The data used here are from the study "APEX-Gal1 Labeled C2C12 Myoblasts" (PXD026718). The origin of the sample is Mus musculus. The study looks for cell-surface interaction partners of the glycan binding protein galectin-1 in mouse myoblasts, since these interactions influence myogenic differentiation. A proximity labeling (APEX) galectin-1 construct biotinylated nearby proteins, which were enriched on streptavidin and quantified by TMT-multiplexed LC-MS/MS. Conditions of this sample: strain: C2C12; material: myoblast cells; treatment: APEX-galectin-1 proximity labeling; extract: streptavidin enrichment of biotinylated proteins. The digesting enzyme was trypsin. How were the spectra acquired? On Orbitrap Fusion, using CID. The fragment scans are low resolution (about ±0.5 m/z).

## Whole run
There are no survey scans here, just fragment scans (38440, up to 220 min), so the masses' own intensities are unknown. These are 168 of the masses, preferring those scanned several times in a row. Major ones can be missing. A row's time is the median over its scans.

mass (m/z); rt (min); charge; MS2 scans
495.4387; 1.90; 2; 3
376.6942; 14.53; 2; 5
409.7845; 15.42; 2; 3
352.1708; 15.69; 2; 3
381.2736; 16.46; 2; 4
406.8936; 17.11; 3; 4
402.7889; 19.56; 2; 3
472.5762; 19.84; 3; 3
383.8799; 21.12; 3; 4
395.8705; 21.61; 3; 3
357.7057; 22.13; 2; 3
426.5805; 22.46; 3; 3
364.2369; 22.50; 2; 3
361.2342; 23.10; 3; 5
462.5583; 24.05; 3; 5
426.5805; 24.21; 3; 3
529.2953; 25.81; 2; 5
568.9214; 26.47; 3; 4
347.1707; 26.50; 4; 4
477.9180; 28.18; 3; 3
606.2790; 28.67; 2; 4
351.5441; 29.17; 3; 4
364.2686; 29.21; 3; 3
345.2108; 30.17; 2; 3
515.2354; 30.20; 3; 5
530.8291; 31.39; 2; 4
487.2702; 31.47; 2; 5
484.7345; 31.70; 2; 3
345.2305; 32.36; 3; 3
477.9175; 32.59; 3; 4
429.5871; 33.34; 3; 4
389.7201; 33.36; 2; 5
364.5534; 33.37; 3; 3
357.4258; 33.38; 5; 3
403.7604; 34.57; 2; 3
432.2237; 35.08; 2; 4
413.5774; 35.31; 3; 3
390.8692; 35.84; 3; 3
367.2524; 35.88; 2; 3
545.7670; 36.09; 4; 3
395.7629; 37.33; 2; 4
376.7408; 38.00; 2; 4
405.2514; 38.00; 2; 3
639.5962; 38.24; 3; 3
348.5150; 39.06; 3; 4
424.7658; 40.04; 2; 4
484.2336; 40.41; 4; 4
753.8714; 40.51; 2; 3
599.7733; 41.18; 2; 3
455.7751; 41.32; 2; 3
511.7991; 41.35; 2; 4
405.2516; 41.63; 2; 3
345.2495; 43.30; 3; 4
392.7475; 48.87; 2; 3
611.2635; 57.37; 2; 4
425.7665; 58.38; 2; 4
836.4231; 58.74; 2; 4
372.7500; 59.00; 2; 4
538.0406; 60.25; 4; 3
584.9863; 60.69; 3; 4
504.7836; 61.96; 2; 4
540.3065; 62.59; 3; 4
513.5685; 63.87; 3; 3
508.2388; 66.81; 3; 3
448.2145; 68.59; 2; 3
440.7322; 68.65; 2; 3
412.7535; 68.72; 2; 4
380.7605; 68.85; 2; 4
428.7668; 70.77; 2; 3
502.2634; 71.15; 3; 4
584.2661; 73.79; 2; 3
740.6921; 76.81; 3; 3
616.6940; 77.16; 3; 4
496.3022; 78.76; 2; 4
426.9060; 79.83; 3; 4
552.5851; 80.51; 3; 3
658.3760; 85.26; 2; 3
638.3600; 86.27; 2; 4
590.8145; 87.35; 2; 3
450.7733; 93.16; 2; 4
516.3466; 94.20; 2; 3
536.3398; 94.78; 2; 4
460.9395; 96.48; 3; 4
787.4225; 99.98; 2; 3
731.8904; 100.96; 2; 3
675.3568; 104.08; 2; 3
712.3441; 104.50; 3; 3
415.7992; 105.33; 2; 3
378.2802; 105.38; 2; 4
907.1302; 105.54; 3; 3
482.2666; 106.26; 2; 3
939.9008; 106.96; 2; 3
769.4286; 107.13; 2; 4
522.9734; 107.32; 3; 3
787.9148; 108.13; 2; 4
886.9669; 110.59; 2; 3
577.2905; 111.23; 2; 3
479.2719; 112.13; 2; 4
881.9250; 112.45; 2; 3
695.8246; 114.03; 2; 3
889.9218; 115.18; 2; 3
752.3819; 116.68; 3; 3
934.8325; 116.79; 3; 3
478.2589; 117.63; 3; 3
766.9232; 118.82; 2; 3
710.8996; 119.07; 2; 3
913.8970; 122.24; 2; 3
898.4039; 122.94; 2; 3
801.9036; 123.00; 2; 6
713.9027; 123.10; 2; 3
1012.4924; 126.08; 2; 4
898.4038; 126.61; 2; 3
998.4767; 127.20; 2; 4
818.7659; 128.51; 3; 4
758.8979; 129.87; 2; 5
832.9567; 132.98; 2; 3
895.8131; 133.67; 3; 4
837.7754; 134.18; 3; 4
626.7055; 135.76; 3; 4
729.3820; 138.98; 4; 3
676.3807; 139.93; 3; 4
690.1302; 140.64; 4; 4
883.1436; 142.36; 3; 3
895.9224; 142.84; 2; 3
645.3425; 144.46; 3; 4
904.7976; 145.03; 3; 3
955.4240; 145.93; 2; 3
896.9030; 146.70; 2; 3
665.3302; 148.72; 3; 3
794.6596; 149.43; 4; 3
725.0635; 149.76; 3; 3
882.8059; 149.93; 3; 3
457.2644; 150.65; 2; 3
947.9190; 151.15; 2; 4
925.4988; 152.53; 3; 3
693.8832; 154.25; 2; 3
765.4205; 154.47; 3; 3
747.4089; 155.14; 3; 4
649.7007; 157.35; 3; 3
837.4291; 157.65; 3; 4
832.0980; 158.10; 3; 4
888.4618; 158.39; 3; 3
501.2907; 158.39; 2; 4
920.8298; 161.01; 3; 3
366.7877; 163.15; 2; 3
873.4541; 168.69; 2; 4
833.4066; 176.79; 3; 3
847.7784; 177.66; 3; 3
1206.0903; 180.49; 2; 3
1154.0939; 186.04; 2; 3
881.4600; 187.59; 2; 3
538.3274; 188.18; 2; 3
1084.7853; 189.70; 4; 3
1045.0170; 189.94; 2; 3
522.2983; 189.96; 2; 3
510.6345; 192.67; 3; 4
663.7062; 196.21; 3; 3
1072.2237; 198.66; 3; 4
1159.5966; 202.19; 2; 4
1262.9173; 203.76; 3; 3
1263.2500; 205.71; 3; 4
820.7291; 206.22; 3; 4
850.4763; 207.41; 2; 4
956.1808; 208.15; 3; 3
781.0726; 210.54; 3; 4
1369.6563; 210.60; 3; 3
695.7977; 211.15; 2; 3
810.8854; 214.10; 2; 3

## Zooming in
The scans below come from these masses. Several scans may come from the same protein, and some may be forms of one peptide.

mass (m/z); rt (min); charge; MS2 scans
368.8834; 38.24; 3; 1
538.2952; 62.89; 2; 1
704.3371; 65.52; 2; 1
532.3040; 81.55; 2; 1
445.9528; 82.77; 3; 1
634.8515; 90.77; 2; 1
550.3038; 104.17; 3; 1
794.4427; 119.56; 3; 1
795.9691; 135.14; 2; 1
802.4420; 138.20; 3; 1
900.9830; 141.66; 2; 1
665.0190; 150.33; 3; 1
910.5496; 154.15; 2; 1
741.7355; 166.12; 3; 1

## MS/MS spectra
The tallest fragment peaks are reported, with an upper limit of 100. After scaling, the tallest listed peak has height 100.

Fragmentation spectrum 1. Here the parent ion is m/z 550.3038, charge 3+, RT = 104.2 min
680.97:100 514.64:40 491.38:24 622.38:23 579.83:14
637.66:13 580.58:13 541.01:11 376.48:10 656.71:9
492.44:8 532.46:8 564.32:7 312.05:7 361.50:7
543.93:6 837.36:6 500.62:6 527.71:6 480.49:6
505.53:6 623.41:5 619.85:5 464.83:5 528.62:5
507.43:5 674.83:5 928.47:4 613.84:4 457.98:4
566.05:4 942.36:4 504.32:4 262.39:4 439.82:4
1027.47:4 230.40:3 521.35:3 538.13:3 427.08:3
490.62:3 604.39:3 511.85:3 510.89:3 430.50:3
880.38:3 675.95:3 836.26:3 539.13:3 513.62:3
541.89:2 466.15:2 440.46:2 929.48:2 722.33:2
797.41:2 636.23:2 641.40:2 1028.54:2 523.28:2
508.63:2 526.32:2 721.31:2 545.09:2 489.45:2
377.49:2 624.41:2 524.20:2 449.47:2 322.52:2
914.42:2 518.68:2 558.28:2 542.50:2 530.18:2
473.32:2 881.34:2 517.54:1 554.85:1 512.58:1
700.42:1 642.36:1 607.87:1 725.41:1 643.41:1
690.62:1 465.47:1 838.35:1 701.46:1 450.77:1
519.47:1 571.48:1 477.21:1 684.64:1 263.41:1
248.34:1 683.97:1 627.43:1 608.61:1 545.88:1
Annotation:
ion	m/z
y1	376.48
y2	491.38
y3	622.38
y7^2	511.85
b7	797.41
b8	928.47
b8^2	464.83
b9^2	514.64
b10^2	579.83
b11^2	637.66
y3-H2O	604.39
y1 isotope	377.49
y2 isotope	492.44
y3 isotope	623.41
b8 isotope	929.48
Candidate sequences:
  LIRDEGLMVMDK(+229.16)	near certain
Source protein: Aspartyl/asparaginyl beta-hydroxylase (Asph, Q8BSY0)

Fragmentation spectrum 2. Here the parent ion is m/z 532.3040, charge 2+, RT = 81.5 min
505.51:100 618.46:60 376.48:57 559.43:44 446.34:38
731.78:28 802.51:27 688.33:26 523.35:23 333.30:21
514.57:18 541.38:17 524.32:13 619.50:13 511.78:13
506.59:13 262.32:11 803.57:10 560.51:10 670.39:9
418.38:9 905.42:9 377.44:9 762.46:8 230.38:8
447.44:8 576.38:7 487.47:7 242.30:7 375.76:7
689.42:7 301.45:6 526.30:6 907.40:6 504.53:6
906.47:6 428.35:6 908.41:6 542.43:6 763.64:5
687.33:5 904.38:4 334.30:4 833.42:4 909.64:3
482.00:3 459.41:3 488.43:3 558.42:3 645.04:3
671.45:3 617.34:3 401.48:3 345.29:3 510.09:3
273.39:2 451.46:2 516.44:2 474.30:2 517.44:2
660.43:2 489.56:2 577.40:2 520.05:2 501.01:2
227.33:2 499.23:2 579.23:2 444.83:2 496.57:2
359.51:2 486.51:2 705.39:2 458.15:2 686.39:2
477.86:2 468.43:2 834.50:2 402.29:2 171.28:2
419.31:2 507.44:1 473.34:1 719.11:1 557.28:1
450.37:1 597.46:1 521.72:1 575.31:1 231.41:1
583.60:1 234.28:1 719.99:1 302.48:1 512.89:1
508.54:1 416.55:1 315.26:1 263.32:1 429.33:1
Annotation:
ion	m/z
y1	376.48
y2	505.51
y3	618.46
y4	731.78
y5	802.51
b2	262.32
b3	333.30
b4	446.34
b5	559.43
b6	688.33
y2-H2O	487.47
b4-H2O	428.35
b5-H2O	541.38
b6-H2O	670.39
a4	418.38
prec-H2O^2	523.35
y1 isotope	377.44
b4-H2O isotope	429.33
b4 isotope	447.44
y2 isotope	506.59
b5-H2O isotope	542.43
b5 isotope	560.51
y3 isotope	619.50
b6-H2O isotope	671.45
b6 isotope	689.42
y5 isotope	803.57
Candidate sequences:
  TC(+57.02)ALLEK(+229.16)	near certain
Source protein: Aspartyl/asparaginyl beta-hydroxylase (Asph, Q8BSY0)

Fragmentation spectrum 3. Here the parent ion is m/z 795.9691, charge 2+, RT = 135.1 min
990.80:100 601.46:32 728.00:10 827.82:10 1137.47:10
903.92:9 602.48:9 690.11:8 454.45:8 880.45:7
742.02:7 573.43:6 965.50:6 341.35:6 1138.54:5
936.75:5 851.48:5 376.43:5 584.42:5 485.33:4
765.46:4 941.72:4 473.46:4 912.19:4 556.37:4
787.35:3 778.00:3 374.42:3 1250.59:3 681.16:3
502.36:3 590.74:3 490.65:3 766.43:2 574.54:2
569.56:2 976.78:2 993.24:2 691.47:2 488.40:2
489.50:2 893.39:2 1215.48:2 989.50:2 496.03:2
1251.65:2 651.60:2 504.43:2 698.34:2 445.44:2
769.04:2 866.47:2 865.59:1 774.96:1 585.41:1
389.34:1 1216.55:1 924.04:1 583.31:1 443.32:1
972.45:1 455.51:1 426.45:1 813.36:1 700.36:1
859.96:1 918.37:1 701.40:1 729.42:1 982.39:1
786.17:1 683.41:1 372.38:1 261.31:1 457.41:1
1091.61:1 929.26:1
Annotation:
ion	m/z
y1	376.43
y2	489.50
y4	691.47
y7	990.80
y8^2	569.56
y10^2	690.11
b3	341.35
b4	454.45
b5	601.46
b5-NH3	584.42
b4 isotope	455.51
b5-NH3 isotope	585.41
b5 isotope	602.48
Candidate sequences:
  LVQLFPSDTTLK(+229.16)	near certain
Source protein: Aspartyl/asparaginyl beta-hydroxylase (Asph, Q8BSY0)

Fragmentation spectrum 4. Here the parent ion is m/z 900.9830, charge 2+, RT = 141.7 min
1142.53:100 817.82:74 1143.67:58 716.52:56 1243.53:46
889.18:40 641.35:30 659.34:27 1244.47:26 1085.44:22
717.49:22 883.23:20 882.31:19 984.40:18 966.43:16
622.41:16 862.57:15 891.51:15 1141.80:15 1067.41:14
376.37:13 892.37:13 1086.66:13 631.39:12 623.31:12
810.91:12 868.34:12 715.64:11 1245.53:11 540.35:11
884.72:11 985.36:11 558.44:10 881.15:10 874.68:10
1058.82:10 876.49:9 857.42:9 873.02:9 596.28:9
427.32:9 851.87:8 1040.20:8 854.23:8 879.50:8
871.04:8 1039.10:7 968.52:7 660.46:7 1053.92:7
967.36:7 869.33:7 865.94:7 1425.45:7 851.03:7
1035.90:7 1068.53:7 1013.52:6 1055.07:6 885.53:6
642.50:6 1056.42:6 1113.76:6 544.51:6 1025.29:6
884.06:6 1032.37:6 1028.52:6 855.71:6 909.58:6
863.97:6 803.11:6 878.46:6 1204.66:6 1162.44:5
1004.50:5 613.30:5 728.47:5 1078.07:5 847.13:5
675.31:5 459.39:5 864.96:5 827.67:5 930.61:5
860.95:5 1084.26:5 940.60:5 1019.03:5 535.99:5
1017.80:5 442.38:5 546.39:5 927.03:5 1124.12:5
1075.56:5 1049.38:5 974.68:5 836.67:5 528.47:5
Annotation:
ion	m/z
y1	376.37
y4	716.52
y6	930.61
y8	1142.53
y9	1243.53
y9^2	622.41
b5	558.44
b6	659.34
b9	984.40
b10	1085.44
y7-NH3	1028.52
b4-H2O	427.32
b5-H2O	540.35
b6-H2O	641.35
b9-H2O	966.43
b10-H2O	1067.41
a6	631.39
b6-H2O isotope	642.50
b6 isotope	660.46
y4 isotope	717.49
b9-H2O isotope	967.36
b9 isotope	985.36
b10-H2O isotope	1068.53
y8 isotope	1143.67
y9 isotope	1244.47
Candidate sequences:
  ELDSITPDITPGWK(+229.16)	near certain
Source protein: MICOS complex subunit Mic60 (Immt, Q8CAQ8)

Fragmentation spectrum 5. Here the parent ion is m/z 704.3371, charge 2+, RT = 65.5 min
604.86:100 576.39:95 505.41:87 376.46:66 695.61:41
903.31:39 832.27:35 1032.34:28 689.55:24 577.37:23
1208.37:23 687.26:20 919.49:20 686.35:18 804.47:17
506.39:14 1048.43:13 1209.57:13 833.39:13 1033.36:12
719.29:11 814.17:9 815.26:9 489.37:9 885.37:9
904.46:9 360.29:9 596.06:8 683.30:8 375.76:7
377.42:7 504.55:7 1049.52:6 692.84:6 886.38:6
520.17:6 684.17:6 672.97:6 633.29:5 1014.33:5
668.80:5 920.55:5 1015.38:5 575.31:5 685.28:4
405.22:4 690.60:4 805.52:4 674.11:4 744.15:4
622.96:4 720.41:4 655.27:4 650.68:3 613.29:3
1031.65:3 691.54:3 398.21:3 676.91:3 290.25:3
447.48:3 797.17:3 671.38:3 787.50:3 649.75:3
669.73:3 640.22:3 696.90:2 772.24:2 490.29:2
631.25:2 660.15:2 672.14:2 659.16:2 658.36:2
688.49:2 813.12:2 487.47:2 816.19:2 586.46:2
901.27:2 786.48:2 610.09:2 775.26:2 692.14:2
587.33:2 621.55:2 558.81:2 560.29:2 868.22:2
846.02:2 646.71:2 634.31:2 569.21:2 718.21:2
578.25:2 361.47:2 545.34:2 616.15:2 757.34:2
Annotation:
ion	m/z
y1	376.46
y2	505.41
y3	576.39
y4	689.55
y5	804.47
y6	919.49
y7	1048.43
y8	1208.37
y8^2	604.86
b3	360.29
b4	489.37
b6	719.29
b7	832.27
b8	903.31
b9	1032.34
y4-H2O	671.38
y5-NH3	787.50
b7-H2O	814.17
b8-H2O	885.37
b9-H2O	1014.33
prec-H2O^2	695.61
b3 isotope	361.47
y1 isotope	377.42
b4 isotope	490.29
y2 isotope	506.39
y3 isotope	577.37
y4 isotope	690.60
b6 isotope	720.41
y5 isotope	805.52
b7 isotope	833.39
b8 isotope	904.46
y6 isotope	920.55
b9 isotope	1033.36
y7 isotope	1049.52
y8 isotope	1209.57
Candidate sequences:
  AQC(+57.02)EDDLAEK(+229.16)	near certain
Source protein: Aspartyl/asparaginyl beta-hydroxylase (Asph, Q8BSY0)

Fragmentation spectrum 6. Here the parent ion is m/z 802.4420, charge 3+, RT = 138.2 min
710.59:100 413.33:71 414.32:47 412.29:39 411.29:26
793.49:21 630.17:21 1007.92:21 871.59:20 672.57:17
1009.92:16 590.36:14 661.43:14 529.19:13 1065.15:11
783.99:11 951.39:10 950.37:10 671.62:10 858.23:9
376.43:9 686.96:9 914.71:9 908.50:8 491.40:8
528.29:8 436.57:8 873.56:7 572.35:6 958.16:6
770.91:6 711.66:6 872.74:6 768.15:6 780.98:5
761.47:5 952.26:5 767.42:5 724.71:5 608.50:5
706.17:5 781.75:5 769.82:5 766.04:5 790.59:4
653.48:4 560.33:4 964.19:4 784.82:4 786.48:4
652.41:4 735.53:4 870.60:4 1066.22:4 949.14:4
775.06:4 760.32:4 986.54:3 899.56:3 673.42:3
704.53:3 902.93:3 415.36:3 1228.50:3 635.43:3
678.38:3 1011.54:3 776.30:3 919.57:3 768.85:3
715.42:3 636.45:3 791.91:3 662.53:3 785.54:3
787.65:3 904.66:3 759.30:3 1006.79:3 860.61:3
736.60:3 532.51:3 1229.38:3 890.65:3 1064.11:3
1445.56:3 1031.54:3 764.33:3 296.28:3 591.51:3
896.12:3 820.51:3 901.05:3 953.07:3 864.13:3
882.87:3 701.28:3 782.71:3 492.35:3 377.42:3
Annotation:
ion	m/z
y1	376.43
y2	491.40
y3	590.36
y4	661.43
y6	871.59
y7	986.54
y8^2	672.57
y10^2	793.49
y11^2	858.23
y12^2	914.71
y15^2	1065.15
b7	820.51
b14^2	908.50
b15^2	958.16
b4-H2O	413.33
b5-H2O	560.33
b10^2 or y15^3	710.59
y14-H2O^2 or y14-NH3^2	1007.92
y1 isotope	377.42
y2 isotope	492.35
y3 isotope	591.51
y4 isotope	662.53
y6 isotope	872.74
Candidate sequences:
  EFPGFLENQK(+229.16)DPLAVDK(+229.16)	near certain
Source protein: Protein S100-A10 (S100a10, P08207)

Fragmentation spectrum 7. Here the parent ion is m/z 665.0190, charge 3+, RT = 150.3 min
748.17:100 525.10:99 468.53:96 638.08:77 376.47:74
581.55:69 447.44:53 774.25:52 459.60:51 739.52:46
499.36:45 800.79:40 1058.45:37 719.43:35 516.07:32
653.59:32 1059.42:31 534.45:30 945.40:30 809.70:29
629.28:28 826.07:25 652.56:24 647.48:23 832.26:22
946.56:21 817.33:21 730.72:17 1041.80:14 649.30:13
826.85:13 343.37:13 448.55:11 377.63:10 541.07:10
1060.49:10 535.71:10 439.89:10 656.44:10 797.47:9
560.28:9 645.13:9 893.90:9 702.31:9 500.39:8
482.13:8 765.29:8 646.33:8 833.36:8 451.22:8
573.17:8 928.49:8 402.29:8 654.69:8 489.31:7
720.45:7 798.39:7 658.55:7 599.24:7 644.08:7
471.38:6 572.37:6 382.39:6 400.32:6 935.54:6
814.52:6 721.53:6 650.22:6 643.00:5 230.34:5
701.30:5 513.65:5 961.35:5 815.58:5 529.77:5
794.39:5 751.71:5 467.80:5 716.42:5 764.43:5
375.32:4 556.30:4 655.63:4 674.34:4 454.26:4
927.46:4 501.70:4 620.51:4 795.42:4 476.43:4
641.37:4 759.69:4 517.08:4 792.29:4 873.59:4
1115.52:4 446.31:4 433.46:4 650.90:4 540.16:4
Annotation:
ion	m/z
y1	376.47
y2	447.44
y3	534.45
y4	649.30
y6^2	439.89
y7	935.54
y7^2	468.53
y8^2	525.10
y9^2	581.55
y10^2	638.08
y12^2	748.17
y13^2	797.47
y14^2	826.07
b3	343.37
b4	400.32
b5	499.36
b6	556.30
b9	945.40
b14^2	730.72
b15^2	774.25
b16^2	809.70
b7-NH3	702.31
b7 or y11^2	719.43
y1 isotope	377.63
y2 isotope	448.55
b5 isotope	500.39
y4 isotope	650.22
b9 isotope	946.56
Candidate sequences:
  NDLGVGYLLLGDNDSAK(+229.16)	near certain
Source protein: Aspartyl/asparaginyl beta-hydroxylase (Asph, Q8BSY0)

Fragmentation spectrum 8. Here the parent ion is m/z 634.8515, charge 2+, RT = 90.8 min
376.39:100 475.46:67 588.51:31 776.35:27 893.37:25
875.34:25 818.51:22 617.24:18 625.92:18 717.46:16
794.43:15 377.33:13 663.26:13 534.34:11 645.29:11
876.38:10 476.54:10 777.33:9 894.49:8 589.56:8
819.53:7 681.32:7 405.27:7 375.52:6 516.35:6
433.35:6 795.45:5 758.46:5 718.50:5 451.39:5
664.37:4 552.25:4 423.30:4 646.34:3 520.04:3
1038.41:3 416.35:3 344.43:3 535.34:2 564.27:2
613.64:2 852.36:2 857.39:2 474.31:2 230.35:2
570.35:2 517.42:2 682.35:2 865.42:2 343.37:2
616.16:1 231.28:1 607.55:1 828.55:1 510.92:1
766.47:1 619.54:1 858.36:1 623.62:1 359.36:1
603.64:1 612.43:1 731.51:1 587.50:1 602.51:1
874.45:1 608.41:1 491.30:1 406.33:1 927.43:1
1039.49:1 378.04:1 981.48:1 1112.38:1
Annotation:
ion	m/z
y1	376.39
y2	475.46
y3	588.51
y4	717.46
y5	818.51
y7^2	520.04
b4	451.39
b5	552.25
b6	681.32
b7	794.43
b8	893.37
b4-H2O	433.35
b5-H2O	534.34
b6-H2O	663.26
b7-H2O	776.35
b8-H2O	875.34
a4	423.30
prec-H2O^2	625.92
y1 isotope	377.33
y2 isotope	476.54
b5-H2O isotope	535.34
y3 isotope	589.56
b6-H2O isotope	664.37
b6 isotope	682.35
y4 isotope	718.50
b7-H2O isotope	777.33
b7 isotope	795.45
y5 isotope	819.53
b8-H2O isotope	876.38
b8 isotope	894.49
Candidate sequences:
  ETGYTELVK(+229.16)	near certain
Source protein: Aspartyl/asparaginyl beta-hydroxylase (Asph, Q8BSY0)

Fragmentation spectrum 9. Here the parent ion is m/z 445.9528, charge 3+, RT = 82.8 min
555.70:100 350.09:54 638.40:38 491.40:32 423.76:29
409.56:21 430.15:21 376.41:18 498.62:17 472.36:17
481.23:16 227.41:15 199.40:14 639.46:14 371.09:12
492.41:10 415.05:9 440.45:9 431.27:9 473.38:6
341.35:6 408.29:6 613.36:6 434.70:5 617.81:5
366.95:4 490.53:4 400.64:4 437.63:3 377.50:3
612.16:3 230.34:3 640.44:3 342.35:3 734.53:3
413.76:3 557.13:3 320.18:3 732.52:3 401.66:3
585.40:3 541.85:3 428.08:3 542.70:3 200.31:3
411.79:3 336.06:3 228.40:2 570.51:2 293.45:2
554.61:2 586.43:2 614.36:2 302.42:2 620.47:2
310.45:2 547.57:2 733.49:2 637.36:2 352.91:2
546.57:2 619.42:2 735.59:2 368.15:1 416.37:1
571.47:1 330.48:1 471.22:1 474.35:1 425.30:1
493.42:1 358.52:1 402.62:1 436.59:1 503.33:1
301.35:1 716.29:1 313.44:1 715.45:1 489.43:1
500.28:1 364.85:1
Annotation:
ion	m/z
y1	376.41
y2	491.40
y3	638.40
y4^2	498.62
y5^2	555.70
y6^2	612.16
b2	227.41
b3	341.35
b4^2	350.09
b5^2	423.76
b6^2	481.23
y1 isotope	377.50
y2 isotope	492.41
y3 isotope	639.46
Candidate sequences:
  LLNK(+229.16)FDK(+229.16)	very likely
Source protein: Aspartyl/asparaginyl beta-hydroxylase (Asph, Q8BSY0)

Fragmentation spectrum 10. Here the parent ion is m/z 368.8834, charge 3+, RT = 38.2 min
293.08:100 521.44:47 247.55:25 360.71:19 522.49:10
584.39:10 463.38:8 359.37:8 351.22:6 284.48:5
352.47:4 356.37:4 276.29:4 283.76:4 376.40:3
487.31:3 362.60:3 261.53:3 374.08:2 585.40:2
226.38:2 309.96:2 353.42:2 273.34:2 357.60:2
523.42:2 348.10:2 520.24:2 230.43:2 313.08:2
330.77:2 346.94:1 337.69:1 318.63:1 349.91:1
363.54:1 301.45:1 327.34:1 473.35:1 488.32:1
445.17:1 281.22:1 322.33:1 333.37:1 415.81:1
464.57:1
Annotation: nothing assigned
Candidate sequences: unassigned

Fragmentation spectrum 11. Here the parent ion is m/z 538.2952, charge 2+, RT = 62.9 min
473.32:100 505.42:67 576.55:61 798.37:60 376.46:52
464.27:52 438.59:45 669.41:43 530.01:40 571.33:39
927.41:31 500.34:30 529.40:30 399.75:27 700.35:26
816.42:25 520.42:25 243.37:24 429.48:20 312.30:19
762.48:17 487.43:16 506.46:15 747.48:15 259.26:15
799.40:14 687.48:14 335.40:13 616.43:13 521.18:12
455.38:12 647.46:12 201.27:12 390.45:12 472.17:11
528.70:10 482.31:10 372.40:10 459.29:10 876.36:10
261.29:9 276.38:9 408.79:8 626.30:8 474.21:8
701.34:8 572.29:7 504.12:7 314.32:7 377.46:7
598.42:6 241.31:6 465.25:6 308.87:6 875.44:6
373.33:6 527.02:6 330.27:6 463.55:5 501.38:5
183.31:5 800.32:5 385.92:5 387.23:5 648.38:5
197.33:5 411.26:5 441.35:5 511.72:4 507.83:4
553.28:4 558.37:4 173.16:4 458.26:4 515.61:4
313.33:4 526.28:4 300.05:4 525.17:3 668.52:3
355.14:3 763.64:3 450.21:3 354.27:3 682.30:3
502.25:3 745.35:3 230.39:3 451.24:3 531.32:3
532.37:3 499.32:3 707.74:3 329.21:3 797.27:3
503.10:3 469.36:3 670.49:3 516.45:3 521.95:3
Annotation:
ion	m/z
y1	376.46
y2	505.42
y3	576.55
y4	647.46
y5	762.48
y6^2	438.59
b2	201.27
b3	314.32
b5	500.34
b6	571.33
b7	700.35
y2-H2O	487.43
b4-H2O	411.26
b5-H2O	482.31
b6-H2O	553.28
b7-H2O	682.30
a2	173.16
prec-H2O^2	529.40
y1 isotope	377.46
b5 isotope	501.38
y2 isotope	506.46
b6 isotope	572.29
y4 isotope	648.38
b7 isotope	701.34
y5 isotope	763.64
Candidate sequences:
  AELDAAEK(+229.16)	near certain
Source protein: Aspartyl/asparaginyl beta-hydroxylase (Asph, Q8BSY0)

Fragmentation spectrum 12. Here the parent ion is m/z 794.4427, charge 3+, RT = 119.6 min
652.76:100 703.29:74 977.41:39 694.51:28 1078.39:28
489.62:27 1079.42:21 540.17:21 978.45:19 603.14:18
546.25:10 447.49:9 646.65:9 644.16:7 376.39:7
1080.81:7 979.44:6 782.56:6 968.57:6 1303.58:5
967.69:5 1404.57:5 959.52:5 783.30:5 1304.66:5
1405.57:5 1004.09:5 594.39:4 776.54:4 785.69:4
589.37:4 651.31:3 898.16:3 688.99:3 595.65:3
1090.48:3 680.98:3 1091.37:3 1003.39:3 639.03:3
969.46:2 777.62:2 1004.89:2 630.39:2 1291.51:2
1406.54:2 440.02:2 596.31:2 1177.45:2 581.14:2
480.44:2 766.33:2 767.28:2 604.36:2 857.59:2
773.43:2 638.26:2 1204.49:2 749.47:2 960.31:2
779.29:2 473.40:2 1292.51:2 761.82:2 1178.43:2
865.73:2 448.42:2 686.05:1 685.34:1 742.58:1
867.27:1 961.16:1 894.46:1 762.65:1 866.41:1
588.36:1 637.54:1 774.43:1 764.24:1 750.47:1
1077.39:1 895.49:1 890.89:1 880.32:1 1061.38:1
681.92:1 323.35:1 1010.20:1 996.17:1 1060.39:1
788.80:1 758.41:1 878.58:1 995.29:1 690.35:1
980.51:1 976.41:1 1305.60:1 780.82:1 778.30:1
Annotation:
ion	m/z
y2	447.49
y4	651.31
y8	1078.39
y8^2	540.17
y9^2	589.37
y10	1291.51
y10^2	646.65
b7	1090.48
b7^2	546.25
b9	1303.58
b9^2	652.76
b6^2 or y7^2	489.62
b3-NH3 or b8^2	603.14
y11^2 or b10^2	703.29
y7 or b6	977.41
y2 isotope	448.42
y8 isotope	1079.42
y10 isotope	1292.51
b9 isotope	1304.66
Candidate sequences:
  K(+229.16)VYEEVLNVTPNDGFAK(+229.16)	very likely
Source protein: Aspartyl/asparaginyl beta-hydroxylase (Asph, Q8BSY0)

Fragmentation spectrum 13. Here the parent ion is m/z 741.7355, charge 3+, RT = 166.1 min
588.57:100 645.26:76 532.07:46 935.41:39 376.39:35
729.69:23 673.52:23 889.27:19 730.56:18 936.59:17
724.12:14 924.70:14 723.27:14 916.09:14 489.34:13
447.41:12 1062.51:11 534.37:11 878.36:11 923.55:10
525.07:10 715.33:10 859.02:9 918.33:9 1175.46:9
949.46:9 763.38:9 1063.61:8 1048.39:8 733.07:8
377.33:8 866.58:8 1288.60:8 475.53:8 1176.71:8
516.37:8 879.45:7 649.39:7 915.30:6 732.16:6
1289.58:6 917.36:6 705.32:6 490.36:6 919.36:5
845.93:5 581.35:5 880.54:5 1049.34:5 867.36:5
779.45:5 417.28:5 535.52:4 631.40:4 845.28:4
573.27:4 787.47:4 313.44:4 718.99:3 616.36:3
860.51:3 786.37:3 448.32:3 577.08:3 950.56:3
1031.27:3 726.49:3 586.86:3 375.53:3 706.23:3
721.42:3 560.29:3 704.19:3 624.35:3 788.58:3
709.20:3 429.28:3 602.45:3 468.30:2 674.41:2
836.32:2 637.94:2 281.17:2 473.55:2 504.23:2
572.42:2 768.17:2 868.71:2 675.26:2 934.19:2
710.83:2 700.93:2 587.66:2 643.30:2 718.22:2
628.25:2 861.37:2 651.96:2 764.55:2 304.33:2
Compared with scan 7, the neutral mass is about 230.15 Da heavier. The peaks in common include scan 7's y1, y2, y3, y4, y7, y8^2, y9^2 and y10^2. Shifted by that mass, divided by the ion's charge: scan 7's b3 to 573.27, b6 to 786.37, b9 to 1175.46, b15^2 to 889.27, b16^2 to 924.70.
Annotation:
ion	m/z
y1	376.39
y2	447.41
y3	534.37
y4	649.39
y5	763.38
y6	878.36
y7	935.41
y8	1048.39
y8^2	525.07
y9^2	581.35
y10^2	637.94
b3	573.27
b6	786.37
b7	949.46
b8	1062.51
b8^2	532.07
b9	1175.46
b9^2	588.57
b10	1288.60
b10^2	645.26
b11^2	673.52
b15^2	889.27
b16^2	924.70
y7-NH3	918.33
y1 isotope	377.33
y2 isotope	448.32
y3 isotope	535.52
y5 isotope	764.55
y6 isotope	879.45
y7-NH3 isotope	919.36
y7 isotope	936.59
b7 isotope	950.56
y8 isotope	1049.34
b8 isotope	1063.61
b10 isotope	1289.58
Candidate sequences:
  (+229.16)-N(+0.98)DLGVGYLLLGDNDSAK(+229.16)	very likely
Source protein: Aspartyl/asparaginyl beta-hydroxylase (Asph, Q8BSY0)

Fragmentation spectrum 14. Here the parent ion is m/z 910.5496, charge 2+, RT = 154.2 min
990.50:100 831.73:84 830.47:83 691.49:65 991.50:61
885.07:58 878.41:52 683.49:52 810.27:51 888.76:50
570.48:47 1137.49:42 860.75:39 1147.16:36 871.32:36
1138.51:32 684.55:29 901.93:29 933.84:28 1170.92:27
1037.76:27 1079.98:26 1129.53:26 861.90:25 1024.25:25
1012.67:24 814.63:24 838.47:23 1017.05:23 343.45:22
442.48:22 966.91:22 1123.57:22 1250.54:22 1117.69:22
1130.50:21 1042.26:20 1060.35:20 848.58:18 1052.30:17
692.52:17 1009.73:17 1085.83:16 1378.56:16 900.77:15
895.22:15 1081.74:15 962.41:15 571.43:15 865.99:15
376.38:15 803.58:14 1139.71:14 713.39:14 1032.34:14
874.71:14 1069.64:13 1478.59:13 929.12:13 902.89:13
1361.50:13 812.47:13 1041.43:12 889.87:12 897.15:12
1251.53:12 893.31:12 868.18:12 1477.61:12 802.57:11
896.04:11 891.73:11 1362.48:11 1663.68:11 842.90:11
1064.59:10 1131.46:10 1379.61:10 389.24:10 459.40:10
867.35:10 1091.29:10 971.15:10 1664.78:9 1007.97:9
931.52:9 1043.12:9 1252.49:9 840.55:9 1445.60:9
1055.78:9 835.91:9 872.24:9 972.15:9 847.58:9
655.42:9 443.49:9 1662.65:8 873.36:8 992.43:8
Relative to scan 3, the neutral mass is about 229.16 Da heavier. Recurring here: that scan's y1, y4 and y7. Shifted by that mass: scan 3's b3 to 570.48, b4 to 683.49, b5 to 830.47.
Annotation:
ion	m/z
y1	376.38
y4	691.49
y6	893.31
y7	990.50
y8	1137.49
y9	1250.54
y10	1378.56
y11	1477.61
b3	570.48
b4	683.49
b5	830.47
b8	1129.53
b5-H2O	812.47
a4	655.42
a5	802.57
b3 isotope	571.43
b4 isotope	684.55
y4 isotope	692.52
y7 isotope	991.50
b8 isotope	1130.50
y8 isotope	1138.51
y9 isotope	1251.53
y10 isotope	1379.61
y11 isotope	1478.59
Candidate sequences:
  (+229.16)-LVQLFPSDTTLK(+229.16)	near certain
Source protein: Aspartyl/asparaginyl beta-hydroxylase (Asph, Q8BSY0)

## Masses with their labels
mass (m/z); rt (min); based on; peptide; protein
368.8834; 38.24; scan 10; unknown; -
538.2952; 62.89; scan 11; AELDAAEK(+229.16); Asph
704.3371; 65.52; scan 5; AQC(+57.02)EDDLAEK(+229.16); Asph
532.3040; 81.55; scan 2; TC(+57.02)ALLEK(+229.16); Asph
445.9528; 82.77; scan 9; LLNK(+229.16)FDK(+229.16); Asph
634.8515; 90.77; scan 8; ETGYTELVK(+229.16); Asph
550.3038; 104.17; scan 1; LIRDEGLMVMDK(+229.16); Asph
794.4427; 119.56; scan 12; K(+229.16)VYEEVLNVTPNDGFAK(+229.16); Asph
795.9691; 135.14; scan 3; LVQLFPSDTTLK(+229.16); Asph
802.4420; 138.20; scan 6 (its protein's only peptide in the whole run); EFPGFLENQK(+229.16)DPLAVDK(+229.16); S100a10 (rests on one peptide)
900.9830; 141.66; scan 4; ELDSITPDITPGWK(+229.16); Immt
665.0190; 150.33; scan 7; NDLGVGYLLLGDNDSAK(+229.16); Asph
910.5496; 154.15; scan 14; (+229.16)-LVQLFPSDTTLK(+229.16); Asph
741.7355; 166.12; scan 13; (+229.16)-N(+0.98)DLGVGYLLLGDNDSAK(+229.16); Asph

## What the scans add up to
- Scans 1, 2, 3, 5, 7, 8, 9, 11, 12, 13 and 14: 9 peptides of Aspartyl/asparaginyl beta-hydroxylase (Asph, Q8BSY0). These scans cover residues 316-322, 326-333, 365-374, 429-474, 563-571, 579-590 and 630-636 of its 741 residues.